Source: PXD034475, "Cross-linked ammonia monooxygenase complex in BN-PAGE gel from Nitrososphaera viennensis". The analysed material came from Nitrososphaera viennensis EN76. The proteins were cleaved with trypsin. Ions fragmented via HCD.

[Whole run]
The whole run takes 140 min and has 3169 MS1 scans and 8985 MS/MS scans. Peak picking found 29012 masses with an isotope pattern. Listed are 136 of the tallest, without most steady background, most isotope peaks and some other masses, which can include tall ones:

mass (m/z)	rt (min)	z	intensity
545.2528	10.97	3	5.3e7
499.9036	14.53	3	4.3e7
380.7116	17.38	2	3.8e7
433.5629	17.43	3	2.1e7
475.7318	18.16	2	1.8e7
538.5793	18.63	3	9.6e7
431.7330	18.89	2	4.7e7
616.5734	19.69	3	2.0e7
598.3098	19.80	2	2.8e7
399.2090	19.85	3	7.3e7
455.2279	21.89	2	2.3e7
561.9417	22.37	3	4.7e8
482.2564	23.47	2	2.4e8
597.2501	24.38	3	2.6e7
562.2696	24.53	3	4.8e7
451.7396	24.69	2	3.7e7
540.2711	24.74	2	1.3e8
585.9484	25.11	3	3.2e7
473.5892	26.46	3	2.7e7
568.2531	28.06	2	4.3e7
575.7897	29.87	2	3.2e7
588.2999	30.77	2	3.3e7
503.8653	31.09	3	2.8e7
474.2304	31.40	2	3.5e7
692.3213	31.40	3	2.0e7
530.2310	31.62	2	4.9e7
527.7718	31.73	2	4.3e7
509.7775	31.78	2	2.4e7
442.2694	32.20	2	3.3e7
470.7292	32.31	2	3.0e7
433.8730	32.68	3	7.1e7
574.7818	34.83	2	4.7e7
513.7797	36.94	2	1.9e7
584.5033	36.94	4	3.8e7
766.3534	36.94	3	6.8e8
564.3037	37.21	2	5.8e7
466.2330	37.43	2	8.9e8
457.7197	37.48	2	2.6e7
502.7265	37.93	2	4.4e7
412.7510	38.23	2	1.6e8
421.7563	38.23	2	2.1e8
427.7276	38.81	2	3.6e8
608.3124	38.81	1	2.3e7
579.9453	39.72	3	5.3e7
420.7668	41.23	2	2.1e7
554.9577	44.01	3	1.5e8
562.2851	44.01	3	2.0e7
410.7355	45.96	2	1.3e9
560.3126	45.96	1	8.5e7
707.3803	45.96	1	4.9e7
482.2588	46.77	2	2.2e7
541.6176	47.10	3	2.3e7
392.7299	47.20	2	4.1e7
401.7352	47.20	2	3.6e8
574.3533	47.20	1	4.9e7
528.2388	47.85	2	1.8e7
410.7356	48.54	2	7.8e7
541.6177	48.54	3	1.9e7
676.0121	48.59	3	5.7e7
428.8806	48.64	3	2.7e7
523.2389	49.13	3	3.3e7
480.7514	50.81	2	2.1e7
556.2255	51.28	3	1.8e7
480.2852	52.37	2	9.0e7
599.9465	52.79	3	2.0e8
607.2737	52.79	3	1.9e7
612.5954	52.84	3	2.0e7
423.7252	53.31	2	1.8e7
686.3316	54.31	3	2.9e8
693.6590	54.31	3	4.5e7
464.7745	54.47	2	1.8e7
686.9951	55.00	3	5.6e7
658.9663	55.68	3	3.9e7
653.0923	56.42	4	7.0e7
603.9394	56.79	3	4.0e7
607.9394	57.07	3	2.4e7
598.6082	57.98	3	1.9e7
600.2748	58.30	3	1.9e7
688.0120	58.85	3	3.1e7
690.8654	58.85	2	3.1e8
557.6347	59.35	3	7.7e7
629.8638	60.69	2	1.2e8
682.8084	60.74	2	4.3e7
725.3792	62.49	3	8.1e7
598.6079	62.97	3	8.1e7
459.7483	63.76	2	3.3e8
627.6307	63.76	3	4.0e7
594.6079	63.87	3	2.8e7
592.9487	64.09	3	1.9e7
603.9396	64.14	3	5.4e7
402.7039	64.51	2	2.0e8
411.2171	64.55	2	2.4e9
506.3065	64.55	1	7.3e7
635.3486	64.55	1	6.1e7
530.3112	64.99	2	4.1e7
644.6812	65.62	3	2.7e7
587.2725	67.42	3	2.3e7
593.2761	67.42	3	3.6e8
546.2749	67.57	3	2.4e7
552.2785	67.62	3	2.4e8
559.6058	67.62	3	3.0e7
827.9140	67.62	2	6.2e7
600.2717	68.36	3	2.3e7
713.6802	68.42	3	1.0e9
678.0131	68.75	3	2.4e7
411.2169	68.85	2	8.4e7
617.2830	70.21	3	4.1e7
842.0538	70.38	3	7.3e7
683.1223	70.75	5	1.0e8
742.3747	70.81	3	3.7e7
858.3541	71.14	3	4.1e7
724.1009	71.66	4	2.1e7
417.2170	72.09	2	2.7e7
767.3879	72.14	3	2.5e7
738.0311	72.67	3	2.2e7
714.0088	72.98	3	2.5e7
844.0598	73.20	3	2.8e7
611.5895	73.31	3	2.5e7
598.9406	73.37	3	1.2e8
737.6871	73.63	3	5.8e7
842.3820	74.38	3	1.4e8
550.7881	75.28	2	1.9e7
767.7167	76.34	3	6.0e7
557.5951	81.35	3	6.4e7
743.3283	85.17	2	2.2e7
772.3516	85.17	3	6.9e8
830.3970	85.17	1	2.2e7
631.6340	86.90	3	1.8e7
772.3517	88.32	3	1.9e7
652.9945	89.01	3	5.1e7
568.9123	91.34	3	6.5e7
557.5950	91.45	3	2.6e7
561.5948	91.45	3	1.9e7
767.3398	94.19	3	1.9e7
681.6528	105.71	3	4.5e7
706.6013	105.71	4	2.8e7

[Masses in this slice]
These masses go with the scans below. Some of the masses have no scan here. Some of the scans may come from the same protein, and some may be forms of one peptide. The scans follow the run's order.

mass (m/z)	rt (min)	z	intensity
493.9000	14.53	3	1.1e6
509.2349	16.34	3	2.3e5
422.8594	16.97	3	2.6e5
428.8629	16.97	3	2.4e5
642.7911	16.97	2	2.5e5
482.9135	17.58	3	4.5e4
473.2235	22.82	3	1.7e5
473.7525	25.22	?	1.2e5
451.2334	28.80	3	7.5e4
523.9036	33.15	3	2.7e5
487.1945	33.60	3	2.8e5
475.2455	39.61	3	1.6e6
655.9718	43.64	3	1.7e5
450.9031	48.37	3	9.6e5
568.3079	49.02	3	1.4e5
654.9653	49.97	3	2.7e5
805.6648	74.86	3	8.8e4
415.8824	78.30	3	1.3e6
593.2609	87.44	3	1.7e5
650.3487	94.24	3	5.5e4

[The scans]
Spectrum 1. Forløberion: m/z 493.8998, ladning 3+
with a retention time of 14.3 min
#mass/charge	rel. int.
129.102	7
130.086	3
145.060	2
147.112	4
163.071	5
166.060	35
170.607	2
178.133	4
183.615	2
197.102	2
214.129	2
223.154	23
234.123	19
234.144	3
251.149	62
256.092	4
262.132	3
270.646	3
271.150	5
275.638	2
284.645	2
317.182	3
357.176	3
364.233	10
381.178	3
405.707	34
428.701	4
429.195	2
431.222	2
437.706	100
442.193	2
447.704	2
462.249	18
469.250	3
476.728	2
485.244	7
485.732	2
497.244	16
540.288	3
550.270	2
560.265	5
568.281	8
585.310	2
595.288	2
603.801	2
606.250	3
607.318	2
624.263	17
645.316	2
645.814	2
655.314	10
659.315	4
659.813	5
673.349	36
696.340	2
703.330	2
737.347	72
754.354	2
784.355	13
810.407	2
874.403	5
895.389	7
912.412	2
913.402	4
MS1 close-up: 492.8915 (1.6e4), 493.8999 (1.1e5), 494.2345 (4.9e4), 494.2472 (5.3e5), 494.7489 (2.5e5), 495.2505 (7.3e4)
Fragment ions: 163.071 y2 +SG | 442.193 y5 +PAE(-h2o) | 655.314 y7 +GR | 784.355 y8 +E | 912.412 y9 +Q | 214.129 b2 +GR | 271.150 b3 +G | 497.244 b5 +PE | 568.281 b6 +A | 284.645 b6++ | 696.340 b7 +Q | 603.801 b12++ | 659.315 b13++ +E(-h2o) | 145.060 y2-H2O | 256.092 y3-H2O | 895.389 y9-NH3 | 447.704 y9-H2O++ | 703.330 y14-NH3++ | 197.102 b2-NH3 | 550.270 b6-H2O | 275.638 b6-H2O++ | 595.288 b12-NH3++ | 469.250 a5 | 540.288 a6 | 659.813 b13++ M+1
Possible identities:
- GRGPEAQEGRPAE(-h2o)SG (90%)

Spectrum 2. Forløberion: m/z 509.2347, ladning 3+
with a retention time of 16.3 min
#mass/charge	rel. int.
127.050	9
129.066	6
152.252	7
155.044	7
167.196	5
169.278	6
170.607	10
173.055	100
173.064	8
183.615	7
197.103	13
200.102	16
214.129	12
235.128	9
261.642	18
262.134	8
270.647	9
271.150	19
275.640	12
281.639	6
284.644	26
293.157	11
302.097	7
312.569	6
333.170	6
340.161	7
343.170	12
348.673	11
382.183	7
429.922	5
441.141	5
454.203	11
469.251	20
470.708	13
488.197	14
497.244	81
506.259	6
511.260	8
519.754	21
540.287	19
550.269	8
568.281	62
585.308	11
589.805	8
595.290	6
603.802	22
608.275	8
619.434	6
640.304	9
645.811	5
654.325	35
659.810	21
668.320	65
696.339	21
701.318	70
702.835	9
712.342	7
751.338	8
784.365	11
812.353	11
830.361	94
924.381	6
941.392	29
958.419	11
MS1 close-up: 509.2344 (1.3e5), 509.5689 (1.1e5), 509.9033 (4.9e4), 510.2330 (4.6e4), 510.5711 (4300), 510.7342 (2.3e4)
Relative to scan 1, the neutral mass is about 46.00 Da heavier. The peaks in common include that scan's b2, b3, b5, b6, b6++, b7 and b12++. Shifted by that mass: scan 1's y5 to 488.197, y7 to 701.318, y8 to 830.361, y9 to 958.419.
Fragment ions: 488.197 y5 | 701.318 y7 +GR | 830.361 y8 +E | 958.419 y9 +Q | 214.129 b2 +GR | 271.150 b3 +G | 497.244 b5 +PE | 568.281 b6 +A | 284.644 b6++ | 696.339 b7 +Q | 348.673 b7++ | 519.754 b10++ +EGR | 603.802 b12++ +PA | 668.320 b13++ +E | 173.055 y2-H2O | 302.097 y3-H2O | 812.353 y8-H2O | 941.392 y9-NH3 | 470.708 y9-H2O++ | 197.103 b2-NH3 | 550.269 b6-H2O | 275.640 b6-H2O++ | 340.161 b7-NH3++ | 595.290 b12-NH3++ | 659.810 b13-NH3++ | 469.251 a5 | 540.287 a6 | 200.102 int(AQ) | 343.170 int(EGR)
Possible identities:
- GRGPEAQEGRPAES(fo)G (90%)

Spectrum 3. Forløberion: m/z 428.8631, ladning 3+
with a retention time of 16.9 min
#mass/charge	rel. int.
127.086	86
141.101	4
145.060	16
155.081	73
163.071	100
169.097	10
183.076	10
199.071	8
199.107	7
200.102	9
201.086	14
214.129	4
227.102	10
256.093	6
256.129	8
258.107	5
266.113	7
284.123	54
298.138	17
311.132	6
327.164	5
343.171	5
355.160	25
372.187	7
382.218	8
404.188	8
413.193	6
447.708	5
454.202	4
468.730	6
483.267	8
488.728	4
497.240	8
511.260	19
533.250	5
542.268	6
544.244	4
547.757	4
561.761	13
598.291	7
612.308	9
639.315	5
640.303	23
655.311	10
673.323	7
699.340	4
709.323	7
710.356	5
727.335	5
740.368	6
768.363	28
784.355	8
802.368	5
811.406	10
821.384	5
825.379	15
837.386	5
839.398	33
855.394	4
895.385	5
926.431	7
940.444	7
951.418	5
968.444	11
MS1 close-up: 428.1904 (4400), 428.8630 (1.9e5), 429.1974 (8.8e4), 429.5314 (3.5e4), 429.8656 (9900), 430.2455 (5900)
Fragment ions: 163.071 y2 +SG | 673.323 y7 | 802.368 y8 +E | 155.081 b2 +GP | 284.123 b3 +E | 355.160 b4 +A | 825.379 b8 | 413.193 b8++ | 497.240 b10++ +PA | 561.761 b11++ +E | 145.060 y2-H2O | 598.291 y6-H2O | 655.311 y7-H2O | 784.355 y8-H2O | 266.113 b3-H2O | 404.188 b8-H2O++ | 488.728 b10-NH3++ | 127.086 a2 | 256.129 a3 | 327.164 a4 | 141.101 int(PA-CO) | 169.097 int(PA) | 183.076 int(EA-H2O) | 199.107 int(PE-CO) | 200.102 int(AQ) | 201.086 int(EA) | 214.129 int(GR) | 227.102 int(PE) | 258.107 int(QE) | 298.138 int(PEA) | 343.171 int(EGR) | 382.218 int(GRPA)
Possible identities:
- GPEAQEGRPAESG (99%)

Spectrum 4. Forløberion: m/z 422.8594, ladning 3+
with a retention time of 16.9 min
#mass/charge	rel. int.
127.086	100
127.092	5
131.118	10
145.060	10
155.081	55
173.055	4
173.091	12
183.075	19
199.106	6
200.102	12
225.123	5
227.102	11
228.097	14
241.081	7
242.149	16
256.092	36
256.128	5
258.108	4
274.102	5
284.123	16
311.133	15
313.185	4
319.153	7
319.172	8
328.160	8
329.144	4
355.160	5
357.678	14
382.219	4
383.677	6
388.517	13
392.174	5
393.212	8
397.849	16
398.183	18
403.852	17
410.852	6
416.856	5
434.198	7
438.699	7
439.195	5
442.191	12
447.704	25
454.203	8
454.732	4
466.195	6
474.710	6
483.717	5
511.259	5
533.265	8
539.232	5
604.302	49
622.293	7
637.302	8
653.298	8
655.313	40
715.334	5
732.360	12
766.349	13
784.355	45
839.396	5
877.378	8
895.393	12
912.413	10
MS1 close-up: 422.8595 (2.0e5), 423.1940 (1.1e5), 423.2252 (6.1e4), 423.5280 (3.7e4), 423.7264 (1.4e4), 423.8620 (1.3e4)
Relative to scan 3, the neutral mass is about 18.01 Da lighter. Shared peaks include that scan's b2, b3 and b4. Shifted by that mass: scan 3's y2 to 145.060, y7 to 655.313, y8 to 784.355.
Fragment ions: 145.060 y2 +S(-h2o)G | 274.102 y3 +E | 442.191 y5 +PA | 655.313 y7 +GR | 328.160 y7++ | 784.355 y8 +E | 912.413 y9 +Q | 403.852 y12+++ +PEA | 155.081 b2 +GP | 284.123 b3 +E | 355.160 b4 +A | 256.092 y3-H2O | 637.302 y7-H2O | 319.153 y7-H2O++ | 766.349 y8-H2O | 383.677 y8-H2O++ | 895.393 y9-NH3 | 447.704 y9-H2O++ | 483.717 y10-NH3++ | 466.195 b5-NH3 | 127.086 a2 | 256.128 a3 | 416.856 p-H2O+++ | 199.106 int(PE-CO) | 200.102 int(AQ) | 227.102 int(PE) | 258.108 int(QE) | 311.133 int(EAQ-H2O) | 329.144 int(EAQ) | 382.219 int(GRPA)
Possible identities:
- GPEAQEGRPAES(-h2o)G (55%)
- GPEAQEGRPAE(-h2o)SG (30%)
- another sequence or form (15%)

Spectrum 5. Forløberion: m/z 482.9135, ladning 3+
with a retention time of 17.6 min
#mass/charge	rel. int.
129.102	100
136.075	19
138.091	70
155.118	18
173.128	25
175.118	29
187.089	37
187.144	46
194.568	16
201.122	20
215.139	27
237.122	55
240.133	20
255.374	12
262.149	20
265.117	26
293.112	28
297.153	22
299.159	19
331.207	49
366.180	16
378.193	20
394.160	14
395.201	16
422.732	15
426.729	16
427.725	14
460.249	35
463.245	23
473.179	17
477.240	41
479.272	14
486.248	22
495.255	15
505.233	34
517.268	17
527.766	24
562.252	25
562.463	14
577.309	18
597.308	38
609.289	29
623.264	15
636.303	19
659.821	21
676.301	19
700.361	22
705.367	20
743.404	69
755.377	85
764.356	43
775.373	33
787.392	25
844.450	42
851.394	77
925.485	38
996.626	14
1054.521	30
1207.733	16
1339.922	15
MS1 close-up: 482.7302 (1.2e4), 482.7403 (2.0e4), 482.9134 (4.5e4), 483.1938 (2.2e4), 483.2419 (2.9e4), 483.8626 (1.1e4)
Fragment ions: 175.118 y1 +R | 331.207 y3 +GV | 460.249 y4 +E | 597.308 y5 +H | 299.159 y5++ | 755.377 y7 +GT | 378.193 y7++ | 427.725 y8++ +V | 925.485 y9 +A | 463.245 y9++ | 1054.521 y10 +E | 527.766 y10++ | 659.821 y12++ +TY | 505.233 b4-NH3 | 477.240 p-NH3+++ | 394.160 int(TYE) | 395.201 int(VGTH) | 136.075 Imm-Y
Possible identities:
- KTYEAVGTHEGVR (99%)

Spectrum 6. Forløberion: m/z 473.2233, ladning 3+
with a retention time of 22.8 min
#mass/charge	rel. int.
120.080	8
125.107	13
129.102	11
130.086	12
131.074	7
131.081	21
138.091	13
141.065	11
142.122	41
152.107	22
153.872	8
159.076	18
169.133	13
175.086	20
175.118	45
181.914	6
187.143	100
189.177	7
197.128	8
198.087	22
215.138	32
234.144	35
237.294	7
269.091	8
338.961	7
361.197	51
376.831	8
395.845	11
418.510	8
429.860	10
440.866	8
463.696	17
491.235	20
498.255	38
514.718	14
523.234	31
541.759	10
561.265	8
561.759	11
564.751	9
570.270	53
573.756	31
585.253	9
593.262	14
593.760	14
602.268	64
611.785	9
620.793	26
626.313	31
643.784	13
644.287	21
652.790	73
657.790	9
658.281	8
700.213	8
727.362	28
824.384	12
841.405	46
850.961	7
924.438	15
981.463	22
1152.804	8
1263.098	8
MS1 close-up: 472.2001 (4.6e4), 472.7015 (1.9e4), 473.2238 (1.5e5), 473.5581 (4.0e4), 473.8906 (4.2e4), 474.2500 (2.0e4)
Fragment ions: 175.118 y1 +R | 361.197 y2 +W | 498.255 y3 +H | 626.313 y4 +Q | 727.362 y5 +T | 841.405 y6 +N | 523.234 y8++ +GM(ox) | 573.756 y9++ +T | 602.268 y10++ +G | 652.790 y11++ +T | 215.138 b2 +LT | 824.384 y6-NH3 | 924.438 y7-CH4SO | 981.463 y8-CH4SO | 491.235 y8-CH4SO++ | 514.718 y8-NH3++ | 541.759 y9-CH4SO++ | 564.751 y9-H2O++ | 570.270 y10-CH4SO++ | 593.262 y10-H2O++ | 620.793 y11-CH4SO++ | 643.784 y11-H2O++ | 197.128 b2-H2O | 187.143 a2 | 131.081 int(TG-CO) | 141.065 int(TG-H2O) | 159.076 int(TG) | 593.760 y10-H2O++ M+1
Possible identities:
- LTGTGM(ox)NTQHWR (99%)

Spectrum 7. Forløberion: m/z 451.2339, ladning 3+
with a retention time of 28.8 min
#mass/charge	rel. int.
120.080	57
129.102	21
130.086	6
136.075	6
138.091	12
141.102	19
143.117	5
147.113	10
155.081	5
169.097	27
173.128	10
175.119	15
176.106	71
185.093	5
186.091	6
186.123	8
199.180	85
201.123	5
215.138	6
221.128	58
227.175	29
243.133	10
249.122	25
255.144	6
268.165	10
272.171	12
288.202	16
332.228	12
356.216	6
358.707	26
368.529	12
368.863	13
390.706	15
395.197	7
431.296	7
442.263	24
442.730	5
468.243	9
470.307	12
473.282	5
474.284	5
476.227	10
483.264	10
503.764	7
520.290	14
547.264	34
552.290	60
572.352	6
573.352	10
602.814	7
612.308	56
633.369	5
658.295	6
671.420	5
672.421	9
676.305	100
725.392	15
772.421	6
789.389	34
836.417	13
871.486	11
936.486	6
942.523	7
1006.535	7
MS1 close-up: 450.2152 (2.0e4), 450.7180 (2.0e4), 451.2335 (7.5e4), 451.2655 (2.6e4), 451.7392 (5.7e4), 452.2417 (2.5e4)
Fragment ions: 147.113 y1 +K | 332.228 y3 +GK | 431.296 y4 +V | 836.417 y7 +M(ox)EE | 468.243 y8++ +V | 503.764 y9++ +A | 552.290 y10++ +P | 368.529 y10+++ | 602.814 y11++ +T | 249.122 b2 +FT | 129.102 y1-H2O | 130.086 y1-NH3 | 772.421 y7-CH4SO | 871.486 y8-CH4SO | 942.523 y9-CH4SO | 520.290 y10-CH4SO++ | 221.128 a2 | 268.165 int(PAV) | 120.080 Imm-F | 368.863 y10+++ M+1
Possible identities:
- FTPAVM(ox)EEVGKK (99%)

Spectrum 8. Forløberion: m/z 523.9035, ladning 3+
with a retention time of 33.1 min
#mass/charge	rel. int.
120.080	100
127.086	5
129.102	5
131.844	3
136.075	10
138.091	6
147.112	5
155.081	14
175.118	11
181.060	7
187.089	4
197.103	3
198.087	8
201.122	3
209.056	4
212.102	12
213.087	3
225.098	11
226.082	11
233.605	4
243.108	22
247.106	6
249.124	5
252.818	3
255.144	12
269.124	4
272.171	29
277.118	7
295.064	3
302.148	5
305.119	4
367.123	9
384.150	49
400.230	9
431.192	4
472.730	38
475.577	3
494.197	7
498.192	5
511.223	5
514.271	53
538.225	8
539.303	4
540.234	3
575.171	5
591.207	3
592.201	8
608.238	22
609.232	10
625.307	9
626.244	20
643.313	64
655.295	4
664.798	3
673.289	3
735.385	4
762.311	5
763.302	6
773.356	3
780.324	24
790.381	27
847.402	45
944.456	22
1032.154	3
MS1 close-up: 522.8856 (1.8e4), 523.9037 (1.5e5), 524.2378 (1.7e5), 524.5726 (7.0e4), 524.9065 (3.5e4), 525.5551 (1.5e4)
Fragment ions: 175.118 y1 +R | 272.171 y2 +P | 400.230 y3 +Q | 514.271 y4 +N | 643.313 y5 +E | 790.381 y6 +F | 847.402 y7 +G | 944.456 y8 +P | 472.730 y8++ | 243.108 b2 +QN | 511.223 b5 +PNG | 780.324 b8 +DPG | 255.144 y2-NH3 | 249.124 y4-NH3++ | 625.307 y5-H2O | 773.356 y6-NH3 | 655.295 y12-H2O++ | 225.098 b2-H2O | 226.082 b2-NH3 | 494.197 b5-NH3 | 608.238 b6-H2O | 762.311 b8-H2O | 763.302 b8-NH3 | 127.086 int(PG-CO) | 155.081 int(PG) | 212.102 int(NP) | 213.087 int(DP) | 269.124 int(PNG) | 277.118 int(FE) | 302.148 int(PGF) | 384.150 int(PNGD) | 431.192 int(PGFE) | 538.225 int(PNGDPG) | 673.289 int(PGFENQ) | 120.080 Imm-F
Possible identities:
- QNPNGDPGFENQPR (99%)

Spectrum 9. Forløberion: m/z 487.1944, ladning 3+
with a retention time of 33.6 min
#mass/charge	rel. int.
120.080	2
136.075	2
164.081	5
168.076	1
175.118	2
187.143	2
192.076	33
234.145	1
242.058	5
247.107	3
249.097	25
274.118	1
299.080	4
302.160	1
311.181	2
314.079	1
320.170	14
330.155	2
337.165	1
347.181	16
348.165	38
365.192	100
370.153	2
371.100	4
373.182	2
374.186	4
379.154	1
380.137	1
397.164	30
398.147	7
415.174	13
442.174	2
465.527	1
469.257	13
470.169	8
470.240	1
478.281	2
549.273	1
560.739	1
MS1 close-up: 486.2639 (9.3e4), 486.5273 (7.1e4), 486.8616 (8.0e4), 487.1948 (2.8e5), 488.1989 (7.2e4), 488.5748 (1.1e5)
Fragment ions: -
Possible identities: unidentified

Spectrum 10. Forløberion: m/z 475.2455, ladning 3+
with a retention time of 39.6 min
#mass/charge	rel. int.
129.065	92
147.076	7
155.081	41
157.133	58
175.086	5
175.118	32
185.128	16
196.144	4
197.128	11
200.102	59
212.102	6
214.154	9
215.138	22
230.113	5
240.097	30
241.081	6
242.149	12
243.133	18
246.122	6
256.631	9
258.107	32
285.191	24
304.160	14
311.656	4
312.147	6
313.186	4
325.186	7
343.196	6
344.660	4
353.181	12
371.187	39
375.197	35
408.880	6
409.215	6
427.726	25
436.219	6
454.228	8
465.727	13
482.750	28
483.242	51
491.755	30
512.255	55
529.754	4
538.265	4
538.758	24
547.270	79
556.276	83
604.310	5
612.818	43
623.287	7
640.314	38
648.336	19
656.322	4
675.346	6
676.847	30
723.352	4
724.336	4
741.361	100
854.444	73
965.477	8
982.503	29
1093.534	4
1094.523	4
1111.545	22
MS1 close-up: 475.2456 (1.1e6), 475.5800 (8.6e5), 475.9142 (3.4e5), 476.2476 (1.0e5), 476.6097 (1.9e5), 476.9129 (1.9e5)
Fragment ions: 175.118 y1 +R | 304.160 y2 +E | 375.197 y3 +A | 512.255 y4 +H | 256.631 y4++ | 640.314 y5 +Q | 741.361 y6 +T | 371.187 y6++ | 854.444 y7 +L | 427.726 y7++ | 982.503 y8 +Q | 491.755 y8++ | 1111.545 y9 +E | 556.276 y9++ | 612.818 y10++ +I | 408.880 y10+++ | 648.336 y11++ +A | 676.847 y12++ +G | 129.065 b2 +AG | 200.102 b3 +A | 313.186 b4 +I | 623.287 y5-NH3 | 311.656 y5-H2O++ | 312.147 y5-NH3++ | 723.352 y6-H2O | 724.336 y6-NH3 | 965.477 y8-NH3 | 482.750 y8-H2O++ | 483.242 y8-NH3++ | 1093.534 y9-H2O | 1094.523 y9-NH3 | 547.270 y9-H2O++ | 604.310 y10-NH3++ | 285.191 a4 | 157.133 int(AI-CO) | 185.128 int(AI) | 197.128 int(LT-H2O) | 212.102 int(TQ-H2O) | 214.154 int(QL-CO) | 215.138 int(LT) | 230.113 int(TQ) | 240.097 int(EQ-H2O) | 242.149 int(QL) | 243.133 int(IE) | 258.107 int(EQ) | 325.186 int(QLT-H2O) | 343.196 int(QLT) | 409.215 y10+++ M+1
Possible identities:
- AGAIEQLTQHAER (99%)

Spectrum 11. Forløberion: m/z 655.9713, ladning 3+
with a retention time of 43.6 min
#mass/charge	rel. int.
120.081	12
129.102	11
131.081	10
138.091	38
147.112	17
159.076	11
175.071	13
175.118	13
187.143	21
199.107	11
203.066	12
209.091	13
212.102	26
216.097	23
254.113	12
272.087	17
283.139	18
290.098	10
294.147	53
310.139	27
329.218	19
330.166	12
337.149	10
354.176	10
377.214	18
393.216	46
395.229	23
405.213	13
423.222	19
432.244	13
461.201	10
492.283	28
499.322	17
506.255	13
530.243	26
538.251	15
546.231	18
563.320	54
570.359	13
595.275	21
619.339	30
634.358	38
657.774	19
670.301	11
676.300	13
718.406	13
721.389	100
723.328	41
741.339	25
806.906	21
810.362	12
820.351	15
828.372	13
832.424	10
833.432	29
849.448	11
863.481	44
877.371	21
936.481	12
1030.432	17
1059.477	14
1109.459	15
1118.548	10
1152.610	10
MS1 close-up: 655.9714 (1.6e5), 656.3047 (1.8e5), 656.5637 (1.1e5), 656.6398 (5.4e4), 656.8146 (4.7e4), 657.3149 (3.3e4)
Fragment ions: 147.112 y1 +K | 294.147 y2 +M(ox) | 393.216 y3 +V | 492.283 y4 +V | 563.320 y5 +A | 634.358 y6 +A | 721.389 y7 +S | 849.448 y8 +Q | 936.481 y9 +S | 670.301 b6 | 741.339 b7 +A | 828.372 b8 +S | 1030.432 b10 +SD | 129.102 y1-H2O | 329.218 y3-CH4SO | 499.322 y5-CH4SO | 570.359 y6-CH4SO | 832.424 y8-NH3 | 209.091 b2-H2O | 310.139 b3-H2O | 423.222 b4-H2O | 538.251 b5-H2O | 723.328 b7-H2O | 810.362 b8-H2O | 199.107 a2 | 131.081 int(AS-CO) | 159.076 int(AS) | 175.071 int(SS) | 203.066 int(SD) | 216.097 int(SQ) | 272.087 int(SSD-H2O) | 290.098 int(SSD) | 330.166 int(TLD)
Possible identities:
- EPTLDNASSDSQSAAVVM(ox)K (99%)

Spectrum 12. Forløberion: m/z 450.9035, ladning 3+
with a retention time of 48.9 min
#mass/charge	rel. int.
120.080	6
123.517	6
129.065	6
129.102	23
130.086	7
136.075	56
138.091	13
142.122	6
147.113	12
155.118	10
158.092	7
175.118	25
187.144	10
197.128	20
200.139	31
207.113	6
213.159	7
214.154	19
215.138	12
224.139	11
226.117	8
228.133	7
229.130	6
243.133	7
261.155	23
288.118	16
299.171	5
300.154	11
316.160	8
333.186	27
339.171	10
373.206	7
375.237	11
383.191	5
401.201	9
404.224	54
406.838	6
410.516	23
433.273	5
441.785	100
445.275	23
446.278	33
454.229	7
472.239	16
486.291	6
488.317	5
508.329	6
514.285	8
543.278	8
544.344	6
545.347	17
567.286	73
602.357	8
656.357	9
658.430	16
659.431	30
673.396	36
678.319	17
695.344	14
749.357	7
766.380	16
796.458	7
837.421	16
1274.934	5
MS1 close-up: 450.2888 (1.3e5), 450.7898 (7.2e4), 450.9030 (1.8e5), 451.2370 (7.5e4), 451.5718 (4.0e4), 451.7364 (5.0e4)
Fragment ions: 175.118 y1 +R | 333.186 y3 +SA | 404.224 y4 +A | 567.286 y5 +Y | 695.344 y6 +Q | 766.380 y7 +A | 837.421 y8 +A | 215.138 b2 +IT | 401.201 b4 +GE | 514.285 b5 +L | 656.357 b7 +AA | 158.092 y1-NH3 | 229.130 y2-NH3 | 316.160 y3-NH3 | 678.319 y6-NH3 | 339.171 y6-H2O++ | 749.357 y7-NH3 | 197.128 b2-H2O | 383.191 b4-H2O | 187.144 a2 | 373.206 a4 | 486.291 a5 | 288.118 int(TGE) | 300.154 int(GEL) | 136.075 Imm-Y
Possible identities:
- ITGELAAQYASAR (99%)

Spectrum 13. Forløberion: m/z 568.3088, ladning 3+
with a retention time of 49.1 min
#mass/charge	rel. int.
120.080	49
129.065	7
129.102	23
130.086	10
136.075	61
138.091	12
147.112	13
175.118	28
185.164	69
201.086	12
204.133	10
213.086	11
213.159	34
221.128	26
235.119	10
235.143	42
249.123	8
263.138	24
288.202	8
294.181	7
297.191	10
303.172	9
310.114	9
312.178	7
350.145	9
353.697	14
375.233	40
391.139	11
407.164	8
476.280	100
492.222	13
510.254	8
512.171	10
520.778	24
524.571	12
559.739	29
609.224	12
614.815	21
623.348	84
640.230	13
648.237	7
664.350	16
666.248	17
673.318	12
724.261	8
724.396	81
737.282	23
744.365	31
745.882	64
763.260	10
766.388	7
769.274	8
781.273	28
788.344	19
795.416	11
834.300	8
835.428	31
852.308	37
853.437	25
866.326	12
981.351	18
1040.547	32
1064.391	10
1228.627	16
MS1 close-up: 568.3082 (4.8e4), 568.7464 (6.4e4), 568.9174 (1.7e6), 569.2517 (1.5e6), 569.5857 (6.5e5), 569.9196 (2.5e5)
Fragment ions: 147.112 y1 +K | 204.133 y2 +G | 138.091 y3++ +A | 744.365 y7 | 1040.547 y10 +PAK | 520.778 y10++ | 1228.627 y12 +ST | 614.815 y12++ | 664.350 y13++ +V | 745.882 y14++ +Y | 795.416 y15++ +V | 213.159 b2 +IV | 129.102 y1-H2O | 130.086 y1-NH3 | 185.164 a2 | 297.191 int(PAK) | 136.075 Imm-Y
Possible identities:
- IVYVSTPAKPEGWAGK (99%)

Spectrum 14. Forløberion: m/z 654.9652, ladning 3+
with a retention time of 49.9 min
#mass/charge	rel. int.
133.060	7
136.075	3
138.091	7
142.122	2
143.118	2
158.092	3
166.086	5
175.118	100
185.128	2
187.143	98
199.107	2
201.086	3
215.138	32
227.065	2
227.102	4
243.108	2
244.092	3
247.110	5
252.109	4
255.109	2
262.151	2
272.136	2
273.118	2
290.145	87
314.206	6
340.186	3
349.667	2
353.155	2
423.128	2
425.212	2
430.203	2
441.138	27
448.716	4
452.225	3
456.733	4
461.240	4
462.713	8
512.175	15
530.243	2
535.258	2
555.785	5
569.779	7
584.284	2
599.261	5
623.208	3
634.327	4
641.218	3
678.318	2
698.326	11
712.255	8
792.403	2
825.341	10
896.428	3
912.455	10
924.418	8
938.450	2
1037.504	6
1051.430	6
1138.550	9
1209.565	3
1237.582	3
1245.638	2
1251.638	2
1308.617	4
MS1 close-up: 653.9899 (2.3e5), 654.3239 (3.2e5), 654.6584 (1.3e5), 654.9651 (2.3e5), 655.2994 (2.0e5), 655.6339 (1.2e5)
Fragment ions: 175.118 y1 +R | 290.145 y2 +D | 441.138 y3 +C(triox) | 512.175 y4 +A | 641.218 y5 +E | 712.255 y6 +A | 825.341 y7 +L | 1051.430 y9 +PE | 215.138 b2 +TI | 314.206 b3 +V | 461.240 b4 +M(ox) | 912.455 b8 | 456.733 b8++ | 1138.550 b10 +PE | 569.779 b10++ | 1251.638 b11 +L | 158.092 y1-NH3 | 272.136 y2-H2O | 273.118 y2-NH3 | 423.128 y3-H2O | 623.208 y5-H2O | 187.143 a2 | 185.128 int(LA) | 199.107 int(PE-CO) | 201.086 int(AE) | 227.102 int(PE) | 247.110 int(VM(ox)) | 252.109 int(HN) | 340.186 int(PEL) | 353.155 int(THN) | 452.225 int(VTHN)
Possible identities:
- TIVM(ox)VTHNPELAEAC(triox)DR (90%)

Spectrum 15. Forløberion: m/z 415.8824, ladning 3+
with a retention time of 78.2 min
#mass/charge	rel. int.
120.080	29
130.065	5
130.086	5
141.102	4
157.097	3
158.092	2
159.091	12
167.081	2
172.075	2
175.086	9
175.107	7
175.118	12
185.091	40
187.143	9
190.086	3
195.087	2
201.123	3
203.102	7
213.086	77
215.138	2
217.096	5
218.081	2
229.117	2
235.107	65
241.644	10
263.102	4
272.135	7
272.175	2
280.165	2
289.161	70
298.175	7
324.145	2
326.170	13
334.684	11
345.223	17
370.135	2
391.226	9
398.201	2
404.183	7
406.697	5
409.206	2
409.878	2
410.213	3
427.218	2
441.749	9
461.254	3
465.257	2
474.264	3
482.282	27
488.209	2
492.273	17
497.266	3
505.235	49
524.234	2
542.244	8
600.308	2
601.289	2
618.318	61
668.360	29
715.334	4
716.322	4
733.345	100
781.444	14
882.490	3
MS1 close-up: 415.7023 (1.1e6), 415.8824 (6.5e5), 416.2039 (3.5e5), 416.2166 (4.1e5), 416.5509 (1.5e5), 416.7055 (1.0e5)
Fragment ions: 175.118 y1 +R | 345.223 y3 +GL | 482.282 y4 +H | 241.644 y4++ | 668.360 y5 +W | 334.684 y5++ | 781.444 y6 +L | 391.226 y6++ | 882.490 y7 +T | 441.749 y7++ | 492.273 y8++ +T | 263.102 b2 +DF | 158.092 y1-NH3 | 465.257 y4-NH3 | 326.170 y5-NH3++ | 235.107 a2 | 409.878 p-H2O+++ | 120.080 Imm-F | 159.091 Imm-W | 410.213 p-H2O+++ M+1
Possible identities:
- DFTTLWHGLR (99%)

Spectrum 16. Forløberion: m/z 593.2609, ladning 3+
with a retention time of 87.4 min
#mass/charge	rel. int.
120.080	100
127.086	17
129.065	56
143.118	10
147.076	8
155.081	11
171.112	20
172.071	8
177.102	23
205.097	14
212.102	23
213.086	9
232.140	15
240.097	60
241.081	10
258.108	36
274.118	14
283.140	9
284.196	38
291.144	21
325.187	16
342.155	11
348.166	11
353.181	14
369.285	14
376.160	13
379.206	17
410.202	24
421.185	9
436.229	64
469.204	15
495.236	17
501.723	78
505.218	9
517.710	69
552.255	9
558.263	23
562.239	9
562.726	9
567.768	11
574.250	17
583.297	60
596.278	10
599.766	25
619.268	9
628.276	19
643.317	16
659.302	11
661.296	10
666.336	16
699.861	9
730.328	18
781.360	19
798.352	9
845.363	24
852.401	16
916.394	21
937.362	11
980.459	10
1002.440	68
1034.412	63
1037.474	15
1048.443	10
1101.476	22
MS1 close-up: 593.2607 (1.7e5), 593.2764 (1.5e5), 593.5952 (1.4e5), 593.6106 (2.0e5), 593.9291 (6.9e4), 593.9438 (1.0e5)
Fragment ions: 232.140 y2 +GR | 379.206 y3 +F | 436.229 y4 +G | 583.297 y5 +F | 730.328 y6 +M(ox) | 845.363 y7 +D | 916.394 y8 +A | 1101.476 y11 +GGA | 599.766 y12++ +P | 628.276 y13++ +G | 574.250 y18+++ | 172.071 b3 +GGG | 376.160 b5 +FG | 1048.443 b13 | 666.336 y6-CH4SO | 781.360 y7-CH4SO | 852.401 y8-CH4SO | 980.459 y10-CH4SO | 1037.474 y11-CH4SO | 567.768 y12-CH4SO++ | 596.278 y13-CH4SO++ | 619.268 y13-H2O++ | 505.218 b6-H2O | 562.239 b7-H2O | 348.166 a5 | 212.102 int(GPG) | 258.108 int(AAD) | 283.140 int(PGGA) | 469.204 int(PGGAAD) | 120.080 Imm-F
Possible identities:
- GGGFGFGPGGAADM(ox)FGFGR (99%)

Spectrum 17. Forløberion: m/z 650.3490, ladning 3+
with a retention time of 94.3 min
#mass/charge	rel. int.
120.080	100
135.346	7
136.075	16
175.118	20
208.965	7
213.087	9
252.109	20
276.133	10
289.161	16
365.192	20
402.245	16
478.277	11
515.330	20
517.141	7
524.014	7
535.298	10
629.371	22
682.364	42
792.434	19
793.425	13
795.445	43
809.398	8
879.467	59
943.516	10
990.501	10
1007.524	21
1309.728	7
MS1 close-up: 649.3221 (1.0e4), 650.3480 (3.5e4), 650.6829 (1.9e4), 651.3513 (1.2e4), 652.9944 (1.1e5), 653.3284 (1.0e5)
Fragment ions: 175.118 y1 +R | 289.161 y2 +N | 402.245 y3 +I | 515.330 y4 +L | 629.371 y5 +N | 792.434 y6 +Y | 879.467 y7 +S | 1007.524 y8 +Q | 252.109 b2 +NH | 365.192 b3 +L | 478.277 b4 +I | 535.298 b5 +G | 682.364 b6 +F | 795.445 b7 +I | 990.501 y8-NH3 | 276.133 int(FQ) | 120.080 Imm-F | 136.075 Imm-Y
Possible identities:
- NHLIGFIFQSYNLINR (99%)

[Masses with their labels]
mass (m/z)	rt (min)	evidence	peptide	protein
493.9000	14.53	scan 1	GRGPEAQEGRPAE(-h2o)SG	Uncharacterized protein (A0A060HVD8)
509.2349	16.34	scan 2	GRGPEAQEGRPAES(fo)G	Uncharacterized protein (A0A060HVD8)
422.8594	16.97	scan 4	GPEAQEGRPAES(-h2o)G (site uncertain)	Uncharacterized protein (A0A060HVD8)
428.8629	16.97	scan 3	GPEAQEGRPAESG	Uncharacterized protein (A0A060HVD8)
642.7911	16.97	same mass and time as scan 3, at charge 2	GPEAQEGRPAESG	Uncharacterized protein (A0A060HVD8)
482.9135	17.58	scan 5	KTYEAVGTHEGVR	Putative glycosyltransferase family 2 (A0A060HIL1)
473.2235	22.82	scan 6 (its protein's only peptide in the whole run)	LTGTGM(ox)NTQHWR	Nitroreductase-like protein (A0A060HMN9) (rests on one peptide)
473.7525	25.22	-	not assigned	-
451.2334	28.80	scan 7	FTPAVM(ox)EEVGKK	Acetyl-CoA synthetase (ADP-forming) (A0A060HJJ1)
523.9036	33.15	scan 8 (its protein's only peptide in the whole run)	QNPNGDPGFENQPR	cas7-1 (rests on one peptide)
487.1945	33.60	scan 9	not assigned	-
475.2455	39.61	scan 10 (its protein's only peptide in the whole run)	AGAIEQLTQHAER	ftsY (rests on one peptide)
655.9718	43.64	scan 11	EPTLDNASSDSQSAAVVM(ox)K	ABC efflux transporter, ATP-binding protein (A0A060HVQ3)
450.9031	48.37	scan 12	ITGELAAQYASAR	sdhA
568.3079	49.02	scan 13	IVYVSTPAKPEGWAGK	Putative glycosyltransferase family 2 (A0A060HIL1)
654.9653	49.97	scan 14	TIVM(ox)VTHNPELAEAC(triox)DR	ABC efflux transporter, ATP-binding protein (A0A060HVQ3)
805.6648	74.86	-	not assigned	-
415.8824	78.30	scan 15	DFTTLWHGLR	Putative glycosyltransferase family 2 (A0A060HIL1)
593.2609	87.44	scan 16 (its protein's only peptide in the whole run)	GGGFGFGPGGAADM(ox)FGFGR	dnaJ-2 (rests on one peptide)
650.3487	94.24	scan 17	NHLIGFIFQSYNLINR	ABC efflux transporter, ATP-binding protein (A0A060HVQ3)

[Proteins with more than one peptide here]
- Scans 1, 2, 3 and 4: 2 peptides of Uncharacterized protein (NVIE_027260, A0A060HVD8). These scans cover residues 30-44 of its 44 residues.
- Scans 5, 13 and 15: 3 peptides of Putative glycosyltransferase family 2 (NVIE_011320, A0A060HIL1). These scans cover residues 119-134, 232-244 and 280-289 of its 419 residues.
- Scans 11, 14 and 17: 3 peptides of ABC efflux transporter, ATP-binding protein (NVIE_028580, A0A060HVQ3). These scans cover residues 6-24, 103-118 and 215-231 of its 247 residues.